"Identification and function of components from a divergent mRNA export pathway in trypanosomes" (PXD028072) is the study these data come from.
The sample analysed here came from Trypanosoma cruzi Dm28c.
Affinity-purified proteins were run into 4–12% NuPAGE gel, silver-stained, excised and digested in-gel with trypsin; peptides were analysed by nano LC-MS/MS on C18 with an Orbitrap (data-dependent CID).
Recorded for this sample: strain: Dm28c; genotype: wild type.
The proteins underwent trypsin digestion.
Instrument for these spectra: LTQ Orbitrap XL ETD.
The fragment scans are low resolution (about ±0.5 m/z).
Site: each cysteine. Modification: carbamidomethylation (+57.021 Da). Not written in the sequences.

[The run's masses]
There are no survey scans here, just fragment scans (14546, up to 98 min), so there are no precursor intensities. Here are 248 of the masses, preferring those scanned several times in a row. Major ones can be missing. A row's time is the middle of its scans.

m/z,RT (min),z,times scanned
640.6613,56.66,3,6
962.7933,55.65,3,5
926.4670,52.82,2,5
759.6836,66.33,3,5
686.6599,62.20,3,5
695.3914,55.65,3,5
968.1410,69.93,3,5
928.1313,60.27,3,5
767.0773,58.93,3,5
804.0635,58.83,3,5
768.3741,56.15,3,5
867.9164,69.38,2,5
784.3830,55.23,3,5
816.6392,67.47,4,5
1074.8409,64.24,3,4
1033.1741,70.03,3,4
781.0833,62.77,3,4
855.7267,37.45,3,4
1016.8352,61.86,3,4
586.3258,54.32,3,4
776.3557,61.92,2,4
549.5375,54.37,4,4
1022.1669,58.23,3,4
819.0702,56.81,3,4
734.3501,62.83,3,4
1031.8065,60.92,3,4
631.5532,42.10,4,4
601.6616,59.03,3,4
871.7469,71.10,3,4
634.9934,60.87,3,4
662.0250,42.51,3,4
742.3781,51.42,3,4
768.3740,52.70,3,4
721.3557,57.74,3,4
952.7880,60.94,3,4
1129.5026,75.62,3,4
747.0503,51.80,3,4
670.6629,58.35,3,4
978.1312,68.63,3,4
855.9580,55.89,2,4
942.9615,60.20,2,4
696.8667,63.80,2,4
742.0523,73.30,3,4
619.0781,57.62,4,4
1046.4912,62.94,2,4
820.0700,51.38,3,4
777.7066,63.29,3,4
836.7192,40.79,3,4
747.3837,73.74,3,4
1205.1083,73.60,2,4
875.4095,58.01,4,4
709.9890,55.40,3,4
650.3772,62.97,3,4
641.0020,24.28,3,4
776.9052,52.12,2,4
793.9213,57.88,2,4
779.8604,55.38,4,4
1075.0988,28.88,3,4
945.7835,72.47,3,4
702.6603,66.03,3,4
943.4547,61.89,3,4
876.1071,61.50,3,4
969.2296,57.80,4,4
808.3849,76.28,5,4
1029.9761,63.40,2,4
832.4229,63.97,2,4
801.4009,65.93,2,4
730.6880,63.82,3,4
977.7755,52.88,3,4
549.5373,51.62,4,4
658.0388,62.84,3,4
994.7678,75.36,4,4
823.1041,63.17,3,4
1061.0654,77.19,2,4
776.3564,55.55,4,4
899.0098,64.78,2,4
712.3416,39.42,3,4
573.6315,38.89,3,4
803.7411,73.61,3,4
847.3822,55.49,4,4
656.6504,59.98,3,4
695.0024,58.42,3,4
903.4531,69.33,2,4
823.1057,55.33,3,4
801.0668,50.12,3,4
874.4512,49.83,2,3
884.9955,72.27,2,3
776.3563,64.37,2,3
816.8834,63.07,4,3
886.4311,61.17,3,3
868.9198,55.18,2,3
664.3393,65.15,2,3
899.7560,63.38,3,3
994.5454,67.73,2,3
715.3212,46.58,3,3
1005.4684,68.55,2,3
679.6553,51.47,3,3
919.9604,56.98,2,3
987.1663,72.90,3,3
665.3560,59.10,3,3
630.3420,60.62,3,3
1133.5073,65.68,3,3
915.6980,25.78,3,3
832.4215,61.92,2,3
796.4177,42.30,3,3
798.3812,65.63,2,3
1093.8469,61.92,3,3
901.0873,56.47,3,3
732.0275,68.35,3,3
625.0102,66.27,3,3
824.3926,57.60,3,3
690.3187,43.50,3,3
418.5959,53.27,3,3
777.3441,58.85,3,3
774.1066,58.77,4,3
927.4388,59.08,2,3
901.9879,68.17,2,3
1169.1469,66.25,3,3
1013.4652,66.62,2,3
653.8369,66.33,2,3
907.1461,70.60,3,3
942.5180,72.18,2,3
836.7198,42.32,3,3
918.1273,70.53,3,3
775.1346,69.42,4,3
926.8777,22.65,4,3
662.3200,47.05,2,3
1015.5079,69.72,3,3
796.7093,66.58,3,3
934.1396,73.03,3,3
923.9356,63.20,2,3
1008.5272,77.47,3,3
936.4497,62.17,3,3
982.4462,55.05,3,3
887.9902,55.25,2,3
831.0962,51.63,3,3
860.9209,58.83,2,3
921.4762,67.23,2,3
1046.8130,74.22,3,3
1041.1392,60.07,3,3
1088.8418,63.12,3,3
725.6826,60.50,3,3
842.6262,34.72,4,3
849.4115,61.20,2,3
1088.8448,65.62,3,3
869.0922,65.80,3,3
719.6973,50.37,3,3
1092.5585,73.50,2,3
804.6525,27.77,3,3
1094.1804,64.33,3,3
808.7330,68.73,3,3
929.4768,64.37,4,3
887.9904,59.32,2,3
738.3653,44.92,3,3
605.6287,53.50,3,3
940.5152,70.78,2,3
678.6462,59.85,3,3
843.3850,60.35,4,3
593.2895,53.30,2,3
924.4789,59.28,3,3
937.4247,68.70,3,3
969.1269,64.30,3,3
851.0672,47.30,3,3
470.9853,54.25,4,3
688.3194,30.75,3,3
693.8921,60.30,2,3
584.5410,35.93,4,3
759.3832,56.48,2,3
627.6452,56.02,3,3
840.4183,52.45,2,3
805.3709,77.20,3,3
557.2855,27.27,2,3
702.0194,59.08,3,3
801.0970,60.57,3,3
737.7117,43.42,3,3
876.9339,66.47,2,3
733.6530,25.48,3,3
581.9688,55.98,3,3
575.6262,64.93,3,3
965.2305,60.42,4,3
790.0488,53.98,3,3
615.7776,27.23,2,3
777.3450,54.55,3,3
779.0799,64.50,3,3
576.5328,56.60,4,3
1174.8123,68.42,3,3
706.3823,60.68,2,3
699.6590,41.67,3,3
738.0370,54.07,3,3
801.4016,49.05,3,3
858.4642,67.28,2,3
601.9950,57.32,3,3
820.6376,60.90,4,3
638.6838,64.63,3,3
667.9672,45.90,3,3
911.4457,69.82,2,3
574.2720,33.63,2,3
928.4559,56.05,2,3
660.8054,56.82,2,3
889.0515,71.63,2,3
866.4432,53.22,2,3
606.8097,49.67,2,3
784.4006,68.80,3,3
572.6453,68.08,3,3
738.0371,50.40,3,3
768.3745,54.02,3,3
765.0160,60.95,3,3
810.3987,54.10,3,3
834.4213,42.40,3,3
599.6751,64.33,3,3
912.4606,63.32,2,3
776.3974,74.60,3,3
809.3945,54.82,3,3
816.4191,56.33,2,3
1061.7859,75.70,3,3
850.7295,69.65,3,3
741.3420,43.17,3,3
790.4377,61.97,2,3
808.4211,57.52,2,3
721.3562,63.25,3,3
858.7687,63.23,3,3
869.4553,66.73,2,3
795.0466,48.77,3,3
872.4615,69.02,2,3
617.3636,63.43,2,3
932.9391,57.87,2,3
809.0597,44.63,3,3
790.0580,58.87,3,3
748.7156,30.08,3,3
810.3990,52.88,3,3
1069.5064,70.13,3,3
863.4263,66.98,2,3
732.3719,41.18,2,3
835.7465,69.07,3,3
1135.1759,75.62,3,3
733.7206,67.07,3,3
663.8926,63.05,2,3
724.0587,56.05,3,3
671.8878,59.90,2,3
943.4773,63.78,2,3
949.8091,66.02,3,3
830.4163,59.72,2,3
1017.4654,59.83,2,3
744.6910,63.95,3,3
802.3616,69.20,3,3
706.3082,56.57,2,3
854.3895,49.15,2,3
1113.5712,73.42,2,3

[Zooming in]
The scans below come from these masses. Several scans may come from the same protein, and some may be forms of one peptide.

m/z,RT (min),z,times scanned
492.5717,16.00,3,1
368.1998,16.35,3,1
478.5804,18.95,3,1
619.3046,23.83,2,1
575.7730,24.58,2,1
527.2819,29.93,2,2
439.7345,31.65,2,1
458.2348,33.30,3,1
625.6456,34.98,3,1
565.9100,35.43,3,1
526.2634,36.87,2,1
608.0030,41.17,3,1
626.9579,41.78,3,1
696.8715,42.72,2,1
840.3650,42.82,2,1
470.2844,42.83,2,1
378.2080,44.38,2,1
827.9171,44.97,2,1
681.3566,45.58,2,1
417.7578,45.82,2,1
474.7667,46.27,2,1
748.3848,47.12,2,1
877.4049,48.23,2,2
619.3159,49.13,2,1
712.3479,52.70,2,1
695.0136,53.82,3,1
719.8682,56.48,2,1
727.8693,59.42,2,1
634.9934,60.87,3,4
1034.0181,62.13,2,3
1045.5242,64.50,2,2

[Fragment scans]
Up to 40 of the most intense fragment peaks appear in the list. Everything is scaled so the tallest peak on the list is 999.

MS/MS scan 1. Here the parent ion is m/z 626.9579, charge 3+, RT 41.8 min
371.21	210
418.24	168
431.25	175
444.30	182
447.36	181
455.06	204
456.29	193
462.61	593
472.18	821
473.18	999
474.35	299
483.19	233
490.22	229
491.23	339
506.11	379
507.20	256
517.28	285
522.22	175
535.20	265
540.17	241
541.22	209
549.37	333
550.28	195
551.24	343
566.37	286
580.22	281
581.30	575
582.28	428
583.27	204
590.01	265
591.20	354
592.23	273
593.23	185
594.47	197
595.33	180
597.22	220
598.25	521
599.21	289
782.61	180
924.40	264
Peaks accounted for: 924.40 is y8, 462.61 is y8++
Candidate peptides:
#1 AILMNNPSNPCGSNFSR, probability 0.60

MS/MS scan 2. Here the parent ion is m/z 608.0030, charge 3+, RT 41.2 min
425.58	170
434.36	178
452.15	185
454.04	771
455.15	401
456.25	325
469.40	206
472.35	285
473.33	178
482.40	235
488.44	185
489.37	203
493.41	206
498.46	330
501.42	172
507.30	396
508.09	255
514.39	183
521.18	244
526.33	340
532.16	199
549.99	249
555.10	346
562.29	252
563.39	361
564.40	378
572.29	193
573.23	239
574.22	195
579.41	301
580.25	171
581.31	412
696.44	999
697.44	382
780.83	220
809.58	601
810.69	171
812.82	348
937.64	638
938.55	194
Peaks accounted for: 482.40 is y4, 581.31 is y5, 696.44 is y6, 809.58 is y7, 937.64 is y9, 469.40 is y9++, 812.82 is y15++, 507.30 is b10++, 434.36 is b8-H2O++, 697.44 is y6 isotope, 810.69 is y7 isotope, 938.55 is y9 isotope
Candidate peptides:
#1 VVKEQTSLGAIDVYATK, probability 0.90

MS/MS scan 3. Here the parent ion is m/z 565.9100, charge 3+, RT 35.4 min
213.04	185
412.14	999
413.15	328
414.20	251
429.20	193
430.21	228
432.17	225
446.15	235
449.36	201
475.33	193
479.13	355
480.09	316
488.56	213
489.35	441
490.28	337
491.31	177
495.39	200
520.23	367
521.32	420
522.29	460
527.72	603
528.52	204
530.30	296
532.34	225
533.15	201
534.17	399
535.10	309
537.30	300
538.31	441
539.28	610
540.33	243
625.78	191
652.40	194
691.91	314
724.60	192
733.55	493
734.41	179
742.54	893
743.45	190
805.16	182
Peaks accounted for: 539.28 is y5, 652.40 is y6, 691.91 is y12++, 742.54 is y13++, 495.39 is y13+++, 527.72 is y14+++, 213.04 is b2, 429.20 is b4, 449.36 is b8++, 530.30 is a5, 540.33 is y5 isotope
Candidate peptides:
#1 DPTDEHSDFLTM[Oxidation]GSK, probability 0.90

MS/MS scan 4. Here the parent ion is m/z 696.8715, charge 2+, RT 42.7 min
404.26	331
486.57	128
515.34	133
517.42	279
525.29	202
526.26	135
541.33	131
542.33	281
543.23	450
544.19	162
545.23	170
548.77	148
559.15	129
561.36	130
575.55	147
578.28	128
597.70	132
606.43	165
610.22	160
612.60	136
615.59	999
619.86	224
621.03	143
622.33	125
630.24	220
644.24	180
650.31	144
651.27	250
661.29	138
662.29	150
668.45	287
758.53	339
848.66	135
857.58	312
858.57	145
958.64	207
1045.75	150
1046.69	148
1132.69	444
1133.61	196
Peaks accounted for: 404.26 is y4, 517.42 is y5, 758.53 is y7, 857.58 is y8, 958.64 is y9, 1045.75 is y10, 1132.69 is y11, 615.59 is y12++, 858.57 is y8 isotope, 1133.61 is y11 isotope
Candidate peptides:
#1 YPSSTVQILGAEK, probability 0.99

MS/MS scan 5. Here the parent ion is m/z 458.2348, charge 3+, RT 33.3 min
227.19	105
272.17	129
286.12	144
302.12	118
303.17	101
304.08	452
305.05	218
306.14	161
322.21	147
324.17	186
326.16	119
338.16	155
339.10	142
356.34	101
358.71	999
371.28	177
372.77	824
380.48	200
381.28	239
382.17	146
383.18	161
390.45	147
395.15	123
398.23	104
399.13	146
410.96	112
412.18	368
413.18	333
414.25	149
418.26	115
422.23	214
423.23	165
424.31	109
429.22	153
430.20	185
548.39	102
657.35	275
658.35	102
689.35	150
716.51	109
Peaks accounted for: 548.39 is y4, 716.51 is y6, 358.71 is y6++, 429.22 is b4, 657.35 is b6, 412.18 is b4-NH3, 658.35 is b6 isotope
Candidate peptides:
#1 NKEGEVPALEMR, probability 0.45

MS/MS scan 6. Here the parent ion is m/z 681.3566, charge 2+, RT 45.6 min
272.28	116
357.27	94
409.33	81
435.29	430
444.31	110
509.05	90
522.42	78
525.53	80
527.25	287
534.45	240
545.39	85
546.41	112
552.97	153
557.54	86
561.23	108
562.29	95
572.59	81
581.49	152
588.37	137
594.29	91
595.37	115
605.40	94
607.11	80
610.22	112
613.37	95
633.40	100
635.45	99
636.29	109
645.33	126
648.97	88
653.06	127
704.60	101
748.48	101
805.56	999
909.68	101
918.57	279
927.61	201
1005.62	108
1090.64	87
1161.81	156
Peaks accounted for: 272.28 is y2, 435.29 is y3, 534.45 is y4, 633.40 is y5, 748.48 is y6, 805.56 is y7, 918.57 is y8, 1161.81 is y10, 581.49 is y10++, 444.31 is b4, 927.61 is b9, 1090.64 is b10
Candidate peptides:
#1 TVNELGDVVYPR, probability 0.99

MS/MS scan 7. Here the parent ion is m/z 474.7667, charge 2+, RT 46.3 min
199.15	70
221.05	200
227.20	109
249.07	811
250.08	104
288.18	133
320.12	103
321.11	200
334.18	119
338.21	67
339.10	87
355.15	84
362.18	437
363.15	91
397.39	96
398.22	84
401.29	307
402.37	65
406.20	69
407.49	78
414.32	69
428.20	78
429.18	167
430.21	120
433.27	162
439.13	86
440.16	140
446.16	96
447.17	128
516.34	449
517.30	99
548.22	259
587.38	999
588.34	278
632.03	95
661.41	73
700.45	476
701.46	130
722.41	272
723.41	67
Peaks accounted for: 288.18 is y2, 401.29 is y3, 516.34 is y4, 587.38 is y5, 700.45 is y6, 249.07 is b2, 362.18 is b3, 433.27 is b4, 548.22 is b5, 661.41 is b6, 221.05 is a2, 334.18 is a3, 363.15 is b3 isotope, 402.37 is y3 isotope, 517.30 is y4 isotope, 588.34 is y5 isotope, 701.46 is y6 isotope
Candidate peptides:
#1 [Gln->pyro-Glu]-QHIADLIR, probability 0.99

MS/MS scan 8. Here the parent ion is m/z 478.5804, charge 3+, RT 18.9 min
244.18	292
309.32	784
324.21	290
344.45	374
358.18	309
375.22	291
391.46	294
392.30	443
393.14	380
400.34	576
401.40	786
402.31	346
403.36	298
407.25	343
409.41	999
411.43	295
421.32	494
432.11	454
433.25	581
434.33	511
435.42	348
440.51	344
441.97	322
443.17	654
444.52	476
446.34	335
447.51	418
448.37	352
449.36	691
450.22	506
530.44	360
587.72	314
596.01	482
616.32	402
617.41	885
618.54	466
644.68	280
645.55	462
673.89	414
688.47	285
Peaks accounted for: 244.18 is y2, 407.25 is y3, 617.41 is y5, 530.44 is y9++, 645.55 is y11++, 673.89 is y12++, 375.22 is b4, 688.47 is b7, 409.41 is b8++, 596.01 is b11++, 644.68 is b12++, 618.54 is y5 isotope
Candidate peptides:
#1 SGDDKGKEPLYPK, probability 0.99

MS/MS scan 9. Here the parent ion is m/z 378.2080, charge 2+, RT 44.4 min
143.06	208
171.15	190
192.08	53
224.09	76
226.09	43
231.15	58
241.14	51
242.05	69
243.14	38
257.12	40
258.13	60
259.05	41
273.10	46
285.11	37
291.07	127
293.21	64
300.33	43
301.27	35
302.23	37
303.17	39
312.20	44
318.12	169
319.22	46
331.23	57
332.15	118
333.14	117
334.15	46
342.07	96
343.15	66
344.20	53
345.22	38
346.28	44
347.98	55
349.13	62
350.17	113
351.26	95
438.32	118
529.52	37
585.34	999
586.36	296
Peaks accounted for: 351.26 is y3, 438.32 is y4, 585.34 is y5, 293.21 is y5++, 171.15 is b2, 318.12 is b3, 143.06 is a2, 586.36 is y5 isotope
Candidate peptides:
#1 GIFSGFK, probability 0.90

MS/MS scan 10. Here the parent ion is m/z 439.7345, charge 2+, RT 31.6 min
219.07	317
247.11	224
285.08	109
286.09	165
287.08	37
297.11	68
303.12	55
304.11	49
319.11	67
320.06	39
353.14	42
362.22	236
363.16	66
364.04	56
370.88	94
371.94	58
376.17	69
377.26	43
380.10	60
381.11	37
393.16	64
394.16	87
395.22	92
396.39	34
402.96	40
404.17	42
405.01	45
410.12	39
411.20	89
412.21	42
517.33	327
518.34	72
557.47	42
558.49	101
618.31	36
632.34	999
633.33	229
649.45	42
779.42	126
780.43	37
Peaks accounted for: 517.33 is y5, 632.34 is y6, 779.42 is y7, 247.11 is b2, 362.22 is b3, 633.33 is b6, 219.07 is a2, 363.16 is b3 isotope, 780.43 is y7 isotope
Candidate peptides:
#1 VFDPSSVK, probability 0.75

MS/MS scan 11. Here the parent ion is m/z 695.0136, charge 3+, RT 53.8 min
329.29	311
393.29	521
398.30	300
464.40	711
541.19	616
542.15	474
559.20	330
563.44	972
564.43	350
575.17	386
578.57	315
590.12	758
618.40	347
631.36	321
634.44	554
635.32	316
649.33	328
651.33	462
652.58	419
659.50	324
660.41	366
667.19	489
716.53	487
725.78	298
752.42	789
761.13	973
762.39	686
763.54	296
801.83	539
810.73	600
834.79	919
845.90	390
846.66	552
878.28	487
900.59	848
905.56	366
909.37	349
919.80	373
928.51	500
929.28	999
Peaks accounted for: 393.29 is y3, 464.40 is y4, 563.44 is y5, 634.44 is y6, 762.39 is y8, 909.37 is y9, 590.12 is y12++, 834.79 is y17++, 878.28 is y18++, 928.51 is y19++, 329.29 is b3, 905.56 is b9, 725.78 is b15++, 761.13 is b16++, 810.73 is b17++, 845.90 is b18++, 564.43 is y5 isotope, 763.54 is y8 isotope
Candidate peptides:
#1 VQTSPSGTFPTAFGAAVAAM[Oxidation]R, probability 0.99

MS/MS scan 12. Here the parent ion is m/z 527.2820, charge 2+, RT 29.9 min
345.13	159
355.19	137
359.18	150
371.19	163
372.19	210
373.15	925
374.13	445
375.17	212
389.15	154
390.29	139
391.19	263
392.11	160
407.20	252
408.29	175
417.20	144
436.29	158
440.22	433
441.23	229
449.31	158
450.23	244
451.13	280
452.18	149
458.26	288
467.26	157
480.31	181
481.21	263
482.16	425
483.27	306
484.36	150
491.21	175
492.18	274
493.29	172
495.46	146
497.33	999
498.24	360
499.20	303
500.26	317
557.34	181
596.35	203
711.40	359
Peaks accounted for: 497.33 is y5, 596.35 is y6, 711.40 is y7, 449.31 is y9++, 458.26 is b5, 557.34 is b6, 480.31 is y5-NH3, 498.24 is y5 isotope
Candidate peptides:
#1 VGDADVPPGVK, probability 0.90

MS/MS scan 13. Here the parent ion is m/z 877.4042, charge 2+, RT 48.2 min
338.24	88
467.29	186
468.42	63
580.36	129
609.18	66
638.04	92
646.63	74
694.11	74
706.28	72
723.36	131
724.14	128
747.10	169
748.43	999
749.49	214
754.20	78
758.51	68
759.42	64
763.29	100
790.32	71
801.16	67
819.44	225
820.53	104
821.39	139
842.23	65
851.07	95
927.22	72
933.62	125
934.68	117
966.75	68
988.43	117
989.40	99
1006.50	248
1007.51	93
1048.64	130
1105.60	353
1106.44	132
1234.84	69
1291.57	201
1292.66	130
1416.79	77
Peaks accounted for: 338.24 is y2, 467.29 is y3, 580.36 is y4, 748.43 is y6, 819.44 is y7, 933.62 is y8, 1048.64 is y9, 1105.60 is y10, 1291.57 is y12, 646.63 is y12++, 763.29 is y14++, 706.28 is b7, 821.39 is b8, 1006.50 is b10, 1416.79 is b14, 988.43 is b10-H2O, 468.42 is y3 isotope, 749.49 is y6 isotope, 820.53 is y7 isotope, 1007.51 is b10 isotope, 1106.44 is y10 isotope, 1292.66 is y12 isotope
Candidate peptides:
#1 IDSFGEGDNAPALEYR, probability 0.99

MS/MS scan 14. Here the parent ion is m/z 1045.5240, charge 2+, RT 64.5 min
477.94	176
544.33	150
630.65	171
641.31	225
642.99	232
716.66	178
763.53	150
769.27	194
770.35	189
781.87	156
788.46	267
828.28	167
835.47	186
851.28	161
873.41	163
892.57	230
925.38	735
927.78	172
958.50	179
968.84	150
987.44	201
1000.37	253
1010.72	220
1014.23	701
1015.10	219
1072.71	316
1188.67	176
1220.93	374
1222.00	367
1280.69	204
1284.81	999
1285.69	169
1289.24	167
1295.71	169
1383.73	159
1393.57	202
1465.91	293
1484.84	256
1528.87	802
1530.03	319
Peaks accounted for: 925.38 is y9, 1072.71 is y10, 1284.81 is y12, 642.99 is y12++, 716.66 is y13++, 1528.87 is y14, 544.33 is b6-H2O, 641.31 is b7-H2O, 788.46 is b8-H2O, 1000.37 is b10-H2O, 1285.69 is y12 isotope, 1530.03 is y14 isotope
Candidate peptides:
#1 VGTCGSPFPDM[Oxidation]PLAALAITR, probability 0.90

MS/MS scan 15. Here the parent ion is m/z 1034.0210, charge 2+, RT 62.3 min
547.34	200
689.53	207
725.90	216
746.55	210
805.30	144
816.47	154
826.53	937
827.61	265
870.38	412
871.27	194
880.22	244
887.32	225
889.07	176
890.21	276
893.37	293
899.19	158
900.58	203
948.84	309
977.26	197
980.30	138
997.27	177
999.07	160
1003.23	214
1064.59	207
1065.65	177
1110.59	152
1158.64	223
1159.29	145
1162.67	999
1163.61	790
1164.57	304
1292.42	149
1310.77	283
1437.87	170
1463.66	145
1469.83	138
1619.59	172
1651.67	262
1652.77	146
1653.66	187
Against scan 11, the neutral mass is about 15.99 Da lighter. Moved by the same mass, divided by the ion's charge: scan 11's y5 to 547.34, y8 to 746.55, y9 to 893.37, y17++ to 826.53, y18++ to 870.38.
Peaks accounted for: 547.34 is y5, 689.53 is y7, 746.55 is y8, 893.37 is y9, 1162.67 is y12, 1651.67 is y17, 826.53 is y17++, 870.38 is y18++, 887.32 is b9-H2O, 1163.61 is y12 isotope, 1652.77 is y17 isotope
Candidate peptides:
#1 VQTSPSGTFPTAFGAAVAAMR, probability 0.90

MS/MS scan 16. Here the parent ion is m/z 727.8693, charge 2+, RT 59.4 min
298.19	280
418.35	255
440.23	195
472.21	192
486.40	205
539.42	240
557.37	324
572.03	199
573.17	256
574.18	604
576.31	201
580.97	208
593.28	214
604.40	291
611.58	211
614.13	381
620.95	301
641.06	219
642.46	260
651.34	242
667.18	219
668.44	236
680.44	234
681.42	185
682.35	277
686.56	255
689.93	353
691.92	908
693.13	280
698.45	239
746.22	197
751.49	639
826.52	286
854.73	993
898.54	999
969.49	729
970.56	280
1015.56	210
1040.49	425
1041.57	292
Peaks accounted for: 418.35 is y4, 604.40 is y6, 751.49 is y7, 898.54 is y8, 969.49 is y9, 1040.49 is y10, 620.95 is y12++, 486.40 is b5, 557.37 is b6, 298.19 is b3-H2O, 539.42 is b6-H2O, 970.56 is y9 isotope, 1041.57 is y10 isotope
Candidate peptides:
#1 VDTVAAFFDAGSVR, probability 0.99

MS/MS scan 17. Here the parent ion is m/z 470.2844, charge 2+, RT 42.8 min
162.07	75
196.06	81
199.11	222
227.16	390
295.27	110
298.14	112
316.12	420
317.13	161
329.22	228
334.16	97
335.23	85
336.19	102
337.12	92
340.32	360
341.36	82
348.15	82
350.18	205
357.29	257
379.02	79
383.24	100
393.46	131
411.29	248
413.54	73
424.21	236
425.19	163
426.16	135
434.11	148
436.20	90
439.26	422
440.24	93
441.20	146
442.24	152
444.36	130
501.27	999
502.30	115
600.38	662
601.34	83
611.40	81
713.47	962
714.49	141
Peaks accounted for: 329.22 is y3, 444.36 is y4, 501.27 is y5, 600.38 is y6, 713.47 is y7, 357.29 is y7++, 413.54 is y8++, 227.16 is b2, 340.32 is b3, 439.26 is b4, 611.40 is b6, 440.24 is b4 isotope, 502.30 is y5 isotope, 601.34 is y6 isotope, 714.49 is y7 isotope
Candidate peptides:
#1 ILLVGDPGR, probability 0.99

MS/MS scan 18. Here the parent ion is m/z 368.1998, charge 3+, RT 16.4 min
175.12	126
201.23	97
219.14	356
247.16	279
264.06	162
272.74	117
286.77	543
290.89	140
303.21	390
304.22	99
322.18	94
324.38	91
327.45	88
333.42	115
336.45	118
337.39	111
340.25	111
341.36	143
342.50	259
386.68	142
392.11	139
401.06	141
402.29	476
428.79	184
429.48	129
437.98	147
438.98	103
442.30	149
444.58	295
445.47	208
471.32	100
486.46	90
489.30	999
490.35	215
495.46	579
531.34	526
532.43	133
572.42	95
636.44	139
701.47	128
Peaks accounted for: 175.12 is y1, 303.21 is y2, 402.29 is y3, 531.34 is y4, 386.68 is y6++, 444.58 is y7++, 572.42 is b5, 286.77 is b5++, 701.47 is b6, 401.06 is b7++, 532.43 is y4 isotope
Candidate peptides:
#1 SKDLQEVQR, probability 0.99

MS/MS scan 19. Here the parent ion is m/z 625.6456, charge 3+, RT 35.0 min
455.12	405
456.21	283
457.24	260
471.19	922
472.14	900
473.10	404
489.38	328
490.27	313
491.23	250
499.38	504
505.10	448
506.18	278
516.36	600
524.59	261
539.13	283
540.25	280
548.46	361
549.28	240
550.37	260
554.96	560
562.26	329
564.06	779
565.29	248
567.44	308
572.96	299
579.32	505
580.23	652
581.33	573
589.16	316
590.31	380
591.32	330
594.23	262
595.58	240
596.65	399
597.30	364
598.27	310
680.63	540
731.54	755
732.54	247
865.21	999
Peaks accounted for: 516.36 is y5, 731.54 is y7, 579.32 is b6, 572.96 is b11++, 680.63 is b13++, 865.21 is b17++, 732.54 is y7 isotope
Candidate peptides:
#1 AGAEHLFTTSEQSGQALK, probability 0.90

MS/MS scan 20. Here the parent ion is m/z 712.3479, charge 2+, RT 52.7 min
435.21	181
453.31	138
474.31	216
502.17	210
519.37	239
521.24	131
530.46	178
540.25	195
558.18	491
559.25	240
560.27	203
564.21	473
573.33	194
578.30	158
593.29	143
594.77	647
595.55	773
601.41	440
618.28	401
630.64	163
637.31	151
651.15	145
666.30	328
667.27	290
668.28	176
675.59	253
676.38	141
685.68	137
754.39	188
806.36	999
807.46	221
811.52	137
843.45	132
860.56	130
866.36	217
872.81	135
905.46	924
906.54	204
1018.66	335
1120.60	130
Peaks accounted for: 435.21 is y3, 564.21 is y4, 806.36 is y6, 905.46 is y7, 453.31 is y7++, 1018.66 is y8, 519.37 is b5, 618.28 is b6, 860.56 is b8, 1120.60 is b10, 502.17 is b5-NH3, 843.45 is b8-NH3, 807.46 is y6 isotope, 906.54 is y7 isotope
Candidate peptides:
#1 GANYLVLEEMER, probability 0.99

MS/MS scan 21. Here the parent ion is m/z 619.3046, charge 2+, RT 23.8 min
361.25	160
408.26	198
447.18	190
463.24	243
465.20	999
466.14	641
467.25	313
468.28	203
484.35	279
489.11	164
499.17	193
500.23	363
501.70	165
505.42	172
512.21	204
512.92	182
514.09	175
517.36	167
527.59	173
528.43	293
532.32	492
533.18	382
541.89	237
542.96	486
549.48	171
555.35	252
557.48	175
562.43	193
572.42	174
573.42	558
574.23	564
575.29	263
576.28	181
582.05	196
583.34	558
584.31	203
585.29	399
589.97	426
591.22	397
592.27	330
Peaks accounted for: -
Candidate peptides: none found

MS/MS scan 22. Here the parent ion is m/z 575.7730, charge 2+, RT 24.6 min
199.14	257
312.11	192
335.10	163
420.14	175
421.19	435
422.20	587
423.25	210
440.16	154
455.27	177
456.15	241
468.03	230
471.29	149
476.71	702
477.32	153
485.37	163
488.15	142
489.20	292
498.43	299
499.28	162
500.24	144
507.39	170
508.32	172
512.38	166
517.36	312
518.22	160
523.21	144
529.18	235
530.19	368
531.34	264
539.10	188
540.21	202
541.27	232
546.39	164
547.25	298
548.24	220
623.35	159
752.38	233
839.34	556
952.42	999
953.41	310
Peaks accounted for: 508.32 is y5, 623.35 is y6, 752.38 is y7, 839.34 is y8, 420.14 is y8++, 952.42 is y9, 476.71 is y9++, 199.14 is b2, 517.36 is y10-H2O++, 312.11 is y6++ or b3, 953.41 is y9 isotope
Candidate peptides:
#1 VVLSEDGCGSK, probability 0.99

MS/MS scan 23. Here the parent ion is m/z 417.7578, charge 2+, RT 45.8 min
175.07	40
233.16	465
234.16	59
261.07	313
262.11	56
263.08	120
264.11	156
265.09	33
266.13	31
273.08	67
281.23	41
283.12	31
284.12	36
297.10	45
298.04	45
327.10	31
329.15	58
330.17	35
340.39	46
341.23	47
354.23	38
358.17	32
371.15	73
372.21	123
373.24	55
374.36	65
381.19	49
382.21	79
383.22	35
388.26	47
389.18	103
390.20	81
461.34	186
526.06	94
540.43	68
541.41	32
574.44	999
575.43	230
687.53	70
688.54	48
Peaks accounted for: 461.34 is y5, 574.44 is y6, 687.53 is y7, 261.07 is b2, 374.36 is b3, 233.16 is a2, 575.43 is y6 isotope
Candidate peptides:
#1 FILGGLSK, probability 0.80

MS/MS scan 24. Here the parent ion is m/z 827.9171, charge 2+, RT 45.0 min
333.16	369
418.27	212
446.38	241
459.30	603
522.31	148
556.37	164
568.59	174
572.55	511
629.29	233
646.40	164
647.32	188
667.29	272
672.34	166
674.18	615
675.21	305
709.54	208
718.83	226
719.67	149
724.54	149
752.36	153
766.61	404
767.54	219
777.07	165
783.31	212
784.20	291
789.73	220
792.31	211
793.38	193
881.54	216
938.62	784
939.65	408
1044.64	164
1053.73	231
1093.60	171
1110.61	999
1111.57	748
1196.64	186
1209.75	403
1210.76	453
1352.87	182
Peaks accounted for: 459.30 is y5, 572.55 is y6, 709.54 is y7, 766.61 is y8, 881.54 is y9, 938.62 is y10, 1053.73 is y11, 1110.61 is y12, 1209.75 is y13, 333.16 is b3, 446.38 is b4, 1196.64 is b12, 1352.87 is b14, 1093.60 is y12-NH3, 418.27 is a4, 767.54 is y8 isotope, 939.65 is y10 isotope, 1111.57 is y12 isotope
Candidate peptides:
#1 AFNIVGDGN[Deamidated]GHIGVGAR, probability 0.95

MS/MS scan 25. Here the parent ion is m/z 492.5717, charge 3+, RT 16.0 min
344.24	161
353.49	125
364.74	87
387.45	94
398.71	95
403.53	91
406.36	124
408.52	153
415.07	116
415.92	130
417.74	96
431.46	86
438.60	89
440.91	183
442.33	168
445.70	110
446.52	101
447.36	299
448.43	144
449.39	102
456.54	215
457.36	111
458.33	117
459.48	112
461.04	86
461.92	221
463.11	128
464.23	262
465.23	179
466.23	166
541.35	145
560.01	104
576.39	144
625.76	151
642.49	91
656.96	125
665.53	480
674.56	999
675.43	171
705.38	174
Peaks accounted for: 447.36 is y3, 576.39 is y4, 705.38 is y5, 674.56 is y11++, 442.33 is b4, 541.35 is b5, 642.49 is b6, 665.53 is b11++, 417.74 is y6++ or y10+++
Candidate peptides:
#1 KPSEVTEEEYHK, probability 0.99

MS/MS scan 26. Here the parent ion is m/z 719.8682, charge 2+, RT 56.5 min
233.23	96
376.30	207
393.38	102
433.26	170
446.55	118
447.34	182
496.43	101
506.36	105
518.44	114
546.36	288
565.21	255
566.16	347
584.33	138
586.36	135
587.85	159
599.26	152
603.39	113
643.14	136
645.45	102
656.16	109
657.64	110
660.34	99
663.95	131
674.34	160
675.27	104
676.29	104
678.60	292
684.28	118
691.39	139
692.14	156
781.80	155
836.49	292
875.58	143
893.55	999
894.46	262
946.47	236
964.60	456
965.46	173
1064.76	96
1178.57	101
Peaks accounted for: 393.38 is y3, 506.36 is y4, 678.60 is y6, 836.49 is y8, 893.55 is y9, 964.60 is y10, 1178.57 is y12, 376.30 is b3, 546.36 is b5, 603.39 is b6, 660.34 is b7, 875.58 is y9-H2O, 233.23 is a2, 518.44 is a5, 447.34 is a4 or y9++, 894.46 is y9 isotope, 965.46 is y10 isotope
Candidate peptides:
#1 FLDVAGGTGDIAFR, probability 0.99

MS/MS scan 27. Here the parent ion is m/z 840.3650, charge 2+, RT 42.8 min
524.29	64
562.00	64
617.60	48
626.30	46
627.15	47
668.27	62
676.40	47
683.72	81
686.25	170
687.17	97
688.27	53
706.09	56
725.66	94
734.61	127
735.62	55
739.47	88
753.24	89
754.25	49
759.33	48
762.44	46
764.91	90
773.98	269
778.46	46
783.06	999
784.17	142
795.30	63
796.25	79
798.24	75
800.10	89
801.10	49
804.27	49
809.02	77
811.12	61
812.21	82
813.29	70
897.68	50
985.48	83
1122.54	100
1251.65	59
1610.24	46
Peaks accounted for: 985.48 is y9, 1122.54 is y10, 562.00 is y10++, 1251.65 is y11, 626.30 is y11++, 683.72 is y12++, 734.61 is y13++, 783.06 is y14++, 773.98 is y14-H2O++, 686.25 is b12-H2O++
Candidate peptides:
#1 DPTDEHSDFLTMGSK, probability 0.90

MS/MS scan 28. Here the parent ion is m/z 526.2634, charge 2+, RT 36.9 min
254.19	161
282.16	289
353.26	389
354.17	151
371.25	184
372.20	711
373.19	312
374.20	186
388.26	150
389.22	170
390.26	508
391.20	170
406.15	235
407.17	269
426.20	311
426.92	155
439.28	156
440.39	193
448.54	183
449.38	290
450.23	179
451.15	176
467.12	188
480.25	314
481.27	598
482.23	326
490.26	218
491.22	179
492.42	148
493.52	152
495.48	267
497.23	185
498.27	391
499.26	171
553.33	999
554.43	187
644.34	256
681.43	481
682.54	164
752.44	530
Peaks accounted for: 390.26 is y3, 553.33 is y4, 681.43 is y5, 752.44 is y6, 426.20 is y7++, 371.25 is b4, 372.20 is y3-H2O, 282.16 is b3-H2O, 353.26 is b4-H2O, 481.27 is b5-H2O, 644.34 is b6-H2O, 391.20 is y3 isotope, 554.43 is y4 isotope, 682.54 is y5 isotope
Candidate peptides:
#1 EAVAQYWGK, probability 0.95

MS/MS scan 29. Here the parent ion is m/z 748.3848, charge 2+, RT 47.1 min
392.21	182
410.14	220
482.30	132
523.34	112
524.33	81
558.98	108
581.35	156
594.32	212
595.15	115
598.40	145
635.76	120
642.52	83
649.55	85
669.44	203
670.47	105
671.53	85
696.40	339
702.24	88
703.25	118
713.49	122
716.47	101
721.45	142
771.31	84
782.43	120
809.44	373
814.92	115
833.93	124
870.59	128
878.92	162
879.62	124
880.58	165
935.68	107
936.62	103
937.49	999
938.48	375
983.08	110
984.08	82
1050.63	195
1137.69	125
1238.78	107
Compared with scan 2, the neutral mass is about 326.23 Da lighter. The peaks in common include that scan's y4, y5, y6, y7 and y9.
Peaks accounted for: 482.30 is y4, 581.35 is y5, 696.40 is y6, 809.44 is y7, 880.58 is y8, 937.49 is y9, 1050.63 is y10, 1137.69 is y11, 1238.78 is y12, 598.40 is b6-H2O, 669.44 is b7-H2O, 782.43 is b8-H2O, 670.47 is b7-H2O isotope, 938.48 is y9 isotope
Candidate peptides:
#1 EQTSLGAIDVYATK, probability 0.99

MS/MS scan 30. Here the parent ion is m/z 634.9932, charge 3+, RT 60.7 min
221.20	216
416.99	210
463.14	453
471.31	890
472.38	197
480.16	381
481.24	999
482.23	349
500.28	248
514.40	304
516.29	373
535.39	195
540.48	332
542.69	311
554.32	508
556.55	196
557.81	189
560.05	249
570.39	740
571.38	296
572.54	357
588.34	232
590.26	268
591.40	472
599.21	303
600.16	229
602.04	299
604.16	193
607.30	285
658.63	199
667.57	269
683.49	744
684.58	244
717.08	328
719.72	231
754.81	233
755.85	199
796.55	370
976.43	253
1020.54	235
Peaks accounted for: 471.31 is y4, 570.39 is y5, 683.49 is y6, 796.55 is y7, 481.24 is y12+++, 463.14 is b4, 976.43 is b8, 554.32 is b9++, 667.57 is b11++, 717.08 is b12++, 472.38 is y4 isotope, 571.38 is y5 isotope, 684.58 is y6 isotope
Candidate peptides:
#1 ESDMRDELMLIVPVQK, probability 0.90

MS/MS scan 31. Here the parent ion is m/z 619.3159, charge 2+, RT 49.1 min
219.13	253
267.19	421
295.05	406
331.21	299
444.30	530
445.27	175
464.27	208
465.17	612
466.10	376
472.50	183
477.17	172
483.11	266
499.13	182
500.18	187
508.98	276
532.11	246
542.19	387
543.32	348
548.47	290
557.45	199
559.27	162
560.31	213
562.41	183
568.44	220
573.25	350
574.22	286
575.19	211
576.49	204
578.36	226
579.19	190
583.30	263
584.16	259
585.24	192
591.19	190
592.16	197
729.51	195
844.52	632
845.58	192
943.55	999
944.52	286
Peaks accounted for: 331.21 is y3, 444.30 is y4, 543.32 is y5, 729.51 is y7, 844.52 is y8, 943.55 is y9, 472.50 is y9++, 295.05 is b2, 267.19 is a2, 445.27 is y4 isotope, 845.58 is y8 isotope, 944.52 is y9 isotope
Candidate peptides:
#1 YMVDEGVLGVR, probability 0.99

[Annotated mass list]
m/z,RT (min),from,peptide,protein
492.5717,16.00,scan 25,KPSEVTEEEYHK,Lipophosphoglycan biosynthetic protein (V5BKG0)
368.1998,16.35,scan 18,SKDLQEVQR,Nucleoside phosphorylase (V5BP86)
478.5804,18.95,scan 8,SGDDKGKEPLYPK,Lipophosphoglycan biosynthetic protein (V5BKG0)
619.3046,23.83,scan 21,unlabelled,-
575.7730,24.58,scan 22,VVLSEDGCGSK,Mitochondrial carrier protein (V5BT68)
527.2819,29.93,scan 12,VGDADVPPGVK,Nucleoside phosphorylase (V5BP86)
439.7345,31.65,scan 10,VFDPSSVK (uncertain),"Nucleoside phosphorylase (V5BP86), if the peptide is right"
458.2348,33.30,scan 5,NKEGEVPALEMR (only a guess),"Lipophosphoglycan biosynthetic protein (V5BKG0), if the peptide is right"
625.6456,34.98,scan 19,AGAEHLFTTSEQSGQALK,Nucleoside phosphorylase (V5BP86)
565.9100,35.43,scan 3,DPTDEHSDFLTM[Oxidation]GSK,Small ribosomal subunit protein uS5 (A0A2V2W4C7)
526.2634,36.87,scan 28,EAVAQYWGK,Tyrosine aminotransferase (V5BGG8)
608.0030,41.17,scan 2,VVKEQTSLGAIDVYATK,Nucleoside phosphorylase (V5BP86)
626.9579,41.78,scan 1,AILMNNPSNPCGSNFSR (uncertain),"Tyrosine aminotransferase (V5BGG8), if the peptide is right"
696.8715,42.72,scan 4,YPSSTVQILGAEK,Nucleolar protein (V5BK67)
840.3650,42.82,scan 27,DPTDEHSDFLTMGSK,Small ribosomal subunit protein uS5 (A0A2V2W4C7)
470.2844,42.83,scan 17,ILLVGDPGR,Nucleoside phosphorylase (V5BP86)
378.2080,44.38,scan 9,GIFSGFK,Mitochondrial carrier protein (V5BT68)
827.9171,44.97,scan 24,AFNIVGDGN[Deamidated]GHIGVGAR,Small ribosomal subunit protein uS5 (A0A2V2W4C7)
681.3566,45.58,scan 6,TVNELGDVVYPR,T-complex protein 1 subunit alpha (V5B5Q0)
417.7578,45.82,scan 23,FILGGLSK (uncertain),"Tyrosine aminotransferase (V5BGG8), if the peptide is right"
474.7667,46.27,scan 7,[Gln->pyro-Glu]-QHIADLIR,Tyrosine aminotransferase (V5BGG8)
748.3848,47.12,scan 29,EQTSLGAIDVYATK,Nucleoside phosphorylase (V5BP86)
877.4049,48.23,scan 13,IDSFGEGDNAPALEYR,Nucleolar protein (V5BK67)
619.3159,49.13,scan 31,YMVDEGVLGVR,T-complex protein 1 subunit alpha (V5B5Q0)
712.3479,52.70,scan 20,GANYLVLEEMER,T-complex protein 1 subunit alpha (V5B5Q0)
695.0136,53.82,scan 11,VQTSPSGTFPTAFGAAVAAM[Oxidation]R,Mitochondrial carrier protein (V5BT68)
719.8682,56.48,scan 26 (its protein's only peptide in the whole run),FLDVAGGTGDIAFR,"2-methoxy-6-polyprenyl-1,4-benzoquinol methylase, mitochondrial (V5BWN5) (rests on one peptide)"
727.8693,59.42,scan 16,VDTVAAFFDAGSVR,Nucleoside phosphorylase (V5BP86)
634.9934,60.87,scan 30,ESDMRDELMLIVPVQK,Small ribosomal subunit protein uS5 (A0A2V2W4C7)
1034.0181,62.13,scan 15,VQTSPSGTFPTAFGAAVAAMR,Mitochondrial carrier protein (V5BT68)
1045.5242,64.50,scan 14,VGTCGSPFPDM[Oxidation]PLAALAITR,Nucleoside phosphorylase (V5BP86)

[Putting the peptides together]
- Scans 2, 12, 14, 16, 17, 18, 19 and 29: 8 peptides of Nucleoside phosphorylase (TCDM_03298, V5BP86). These scans cover residues 38-60, 116-126, 138-157, 178-203 and 313-330 of its 344 residues. Scan 10 may belong here too.
- Scans 3, 24, 27 and 30: 3 peptides of Small ribosomal subunit protein uS5 (C3747_18g54, A0A2V2W4C7). These scans cover residues 80-95, 107-123 and 245-259 of its 263 residues.
- Scans 4 and 13: 2 peptides of Nucleolar protein (TCDM_03142, V5BK67). These scans cover residues 293-305 and 354-369 of its 434 residues.
- Scans 6, 20 and 31: 3 peptides of T-complex protein 1 subunit alpha (TCDM_02683, V5B5Q0). These scans cover residues 185-196, 303-313 and 383-394 of its 547 residues.
- Scans 7 and 28: 2 peptides of Tyrosine aminotransferase (TCDM_06595, V5BGG8). These scans cover residues 83-91 and 196-203 of its 412 residues. Scans 1 and 23 may belong here too.
- Scans 8 and 25: 2 peptides of Lipophosphoglycan biosynthetic protein (TCDM_03038, V5BKG0). These scans cover residues 263-274 and 423-435 of its 762 residues. Scan 5 may belong here too.
- Scans 9, 11, 15 and 22: 3 peptides of Mitochondrial carrier protein (TCDM_00031, V5BT68). These scans cover residues 60-77 and 150-170 of its 316 residues.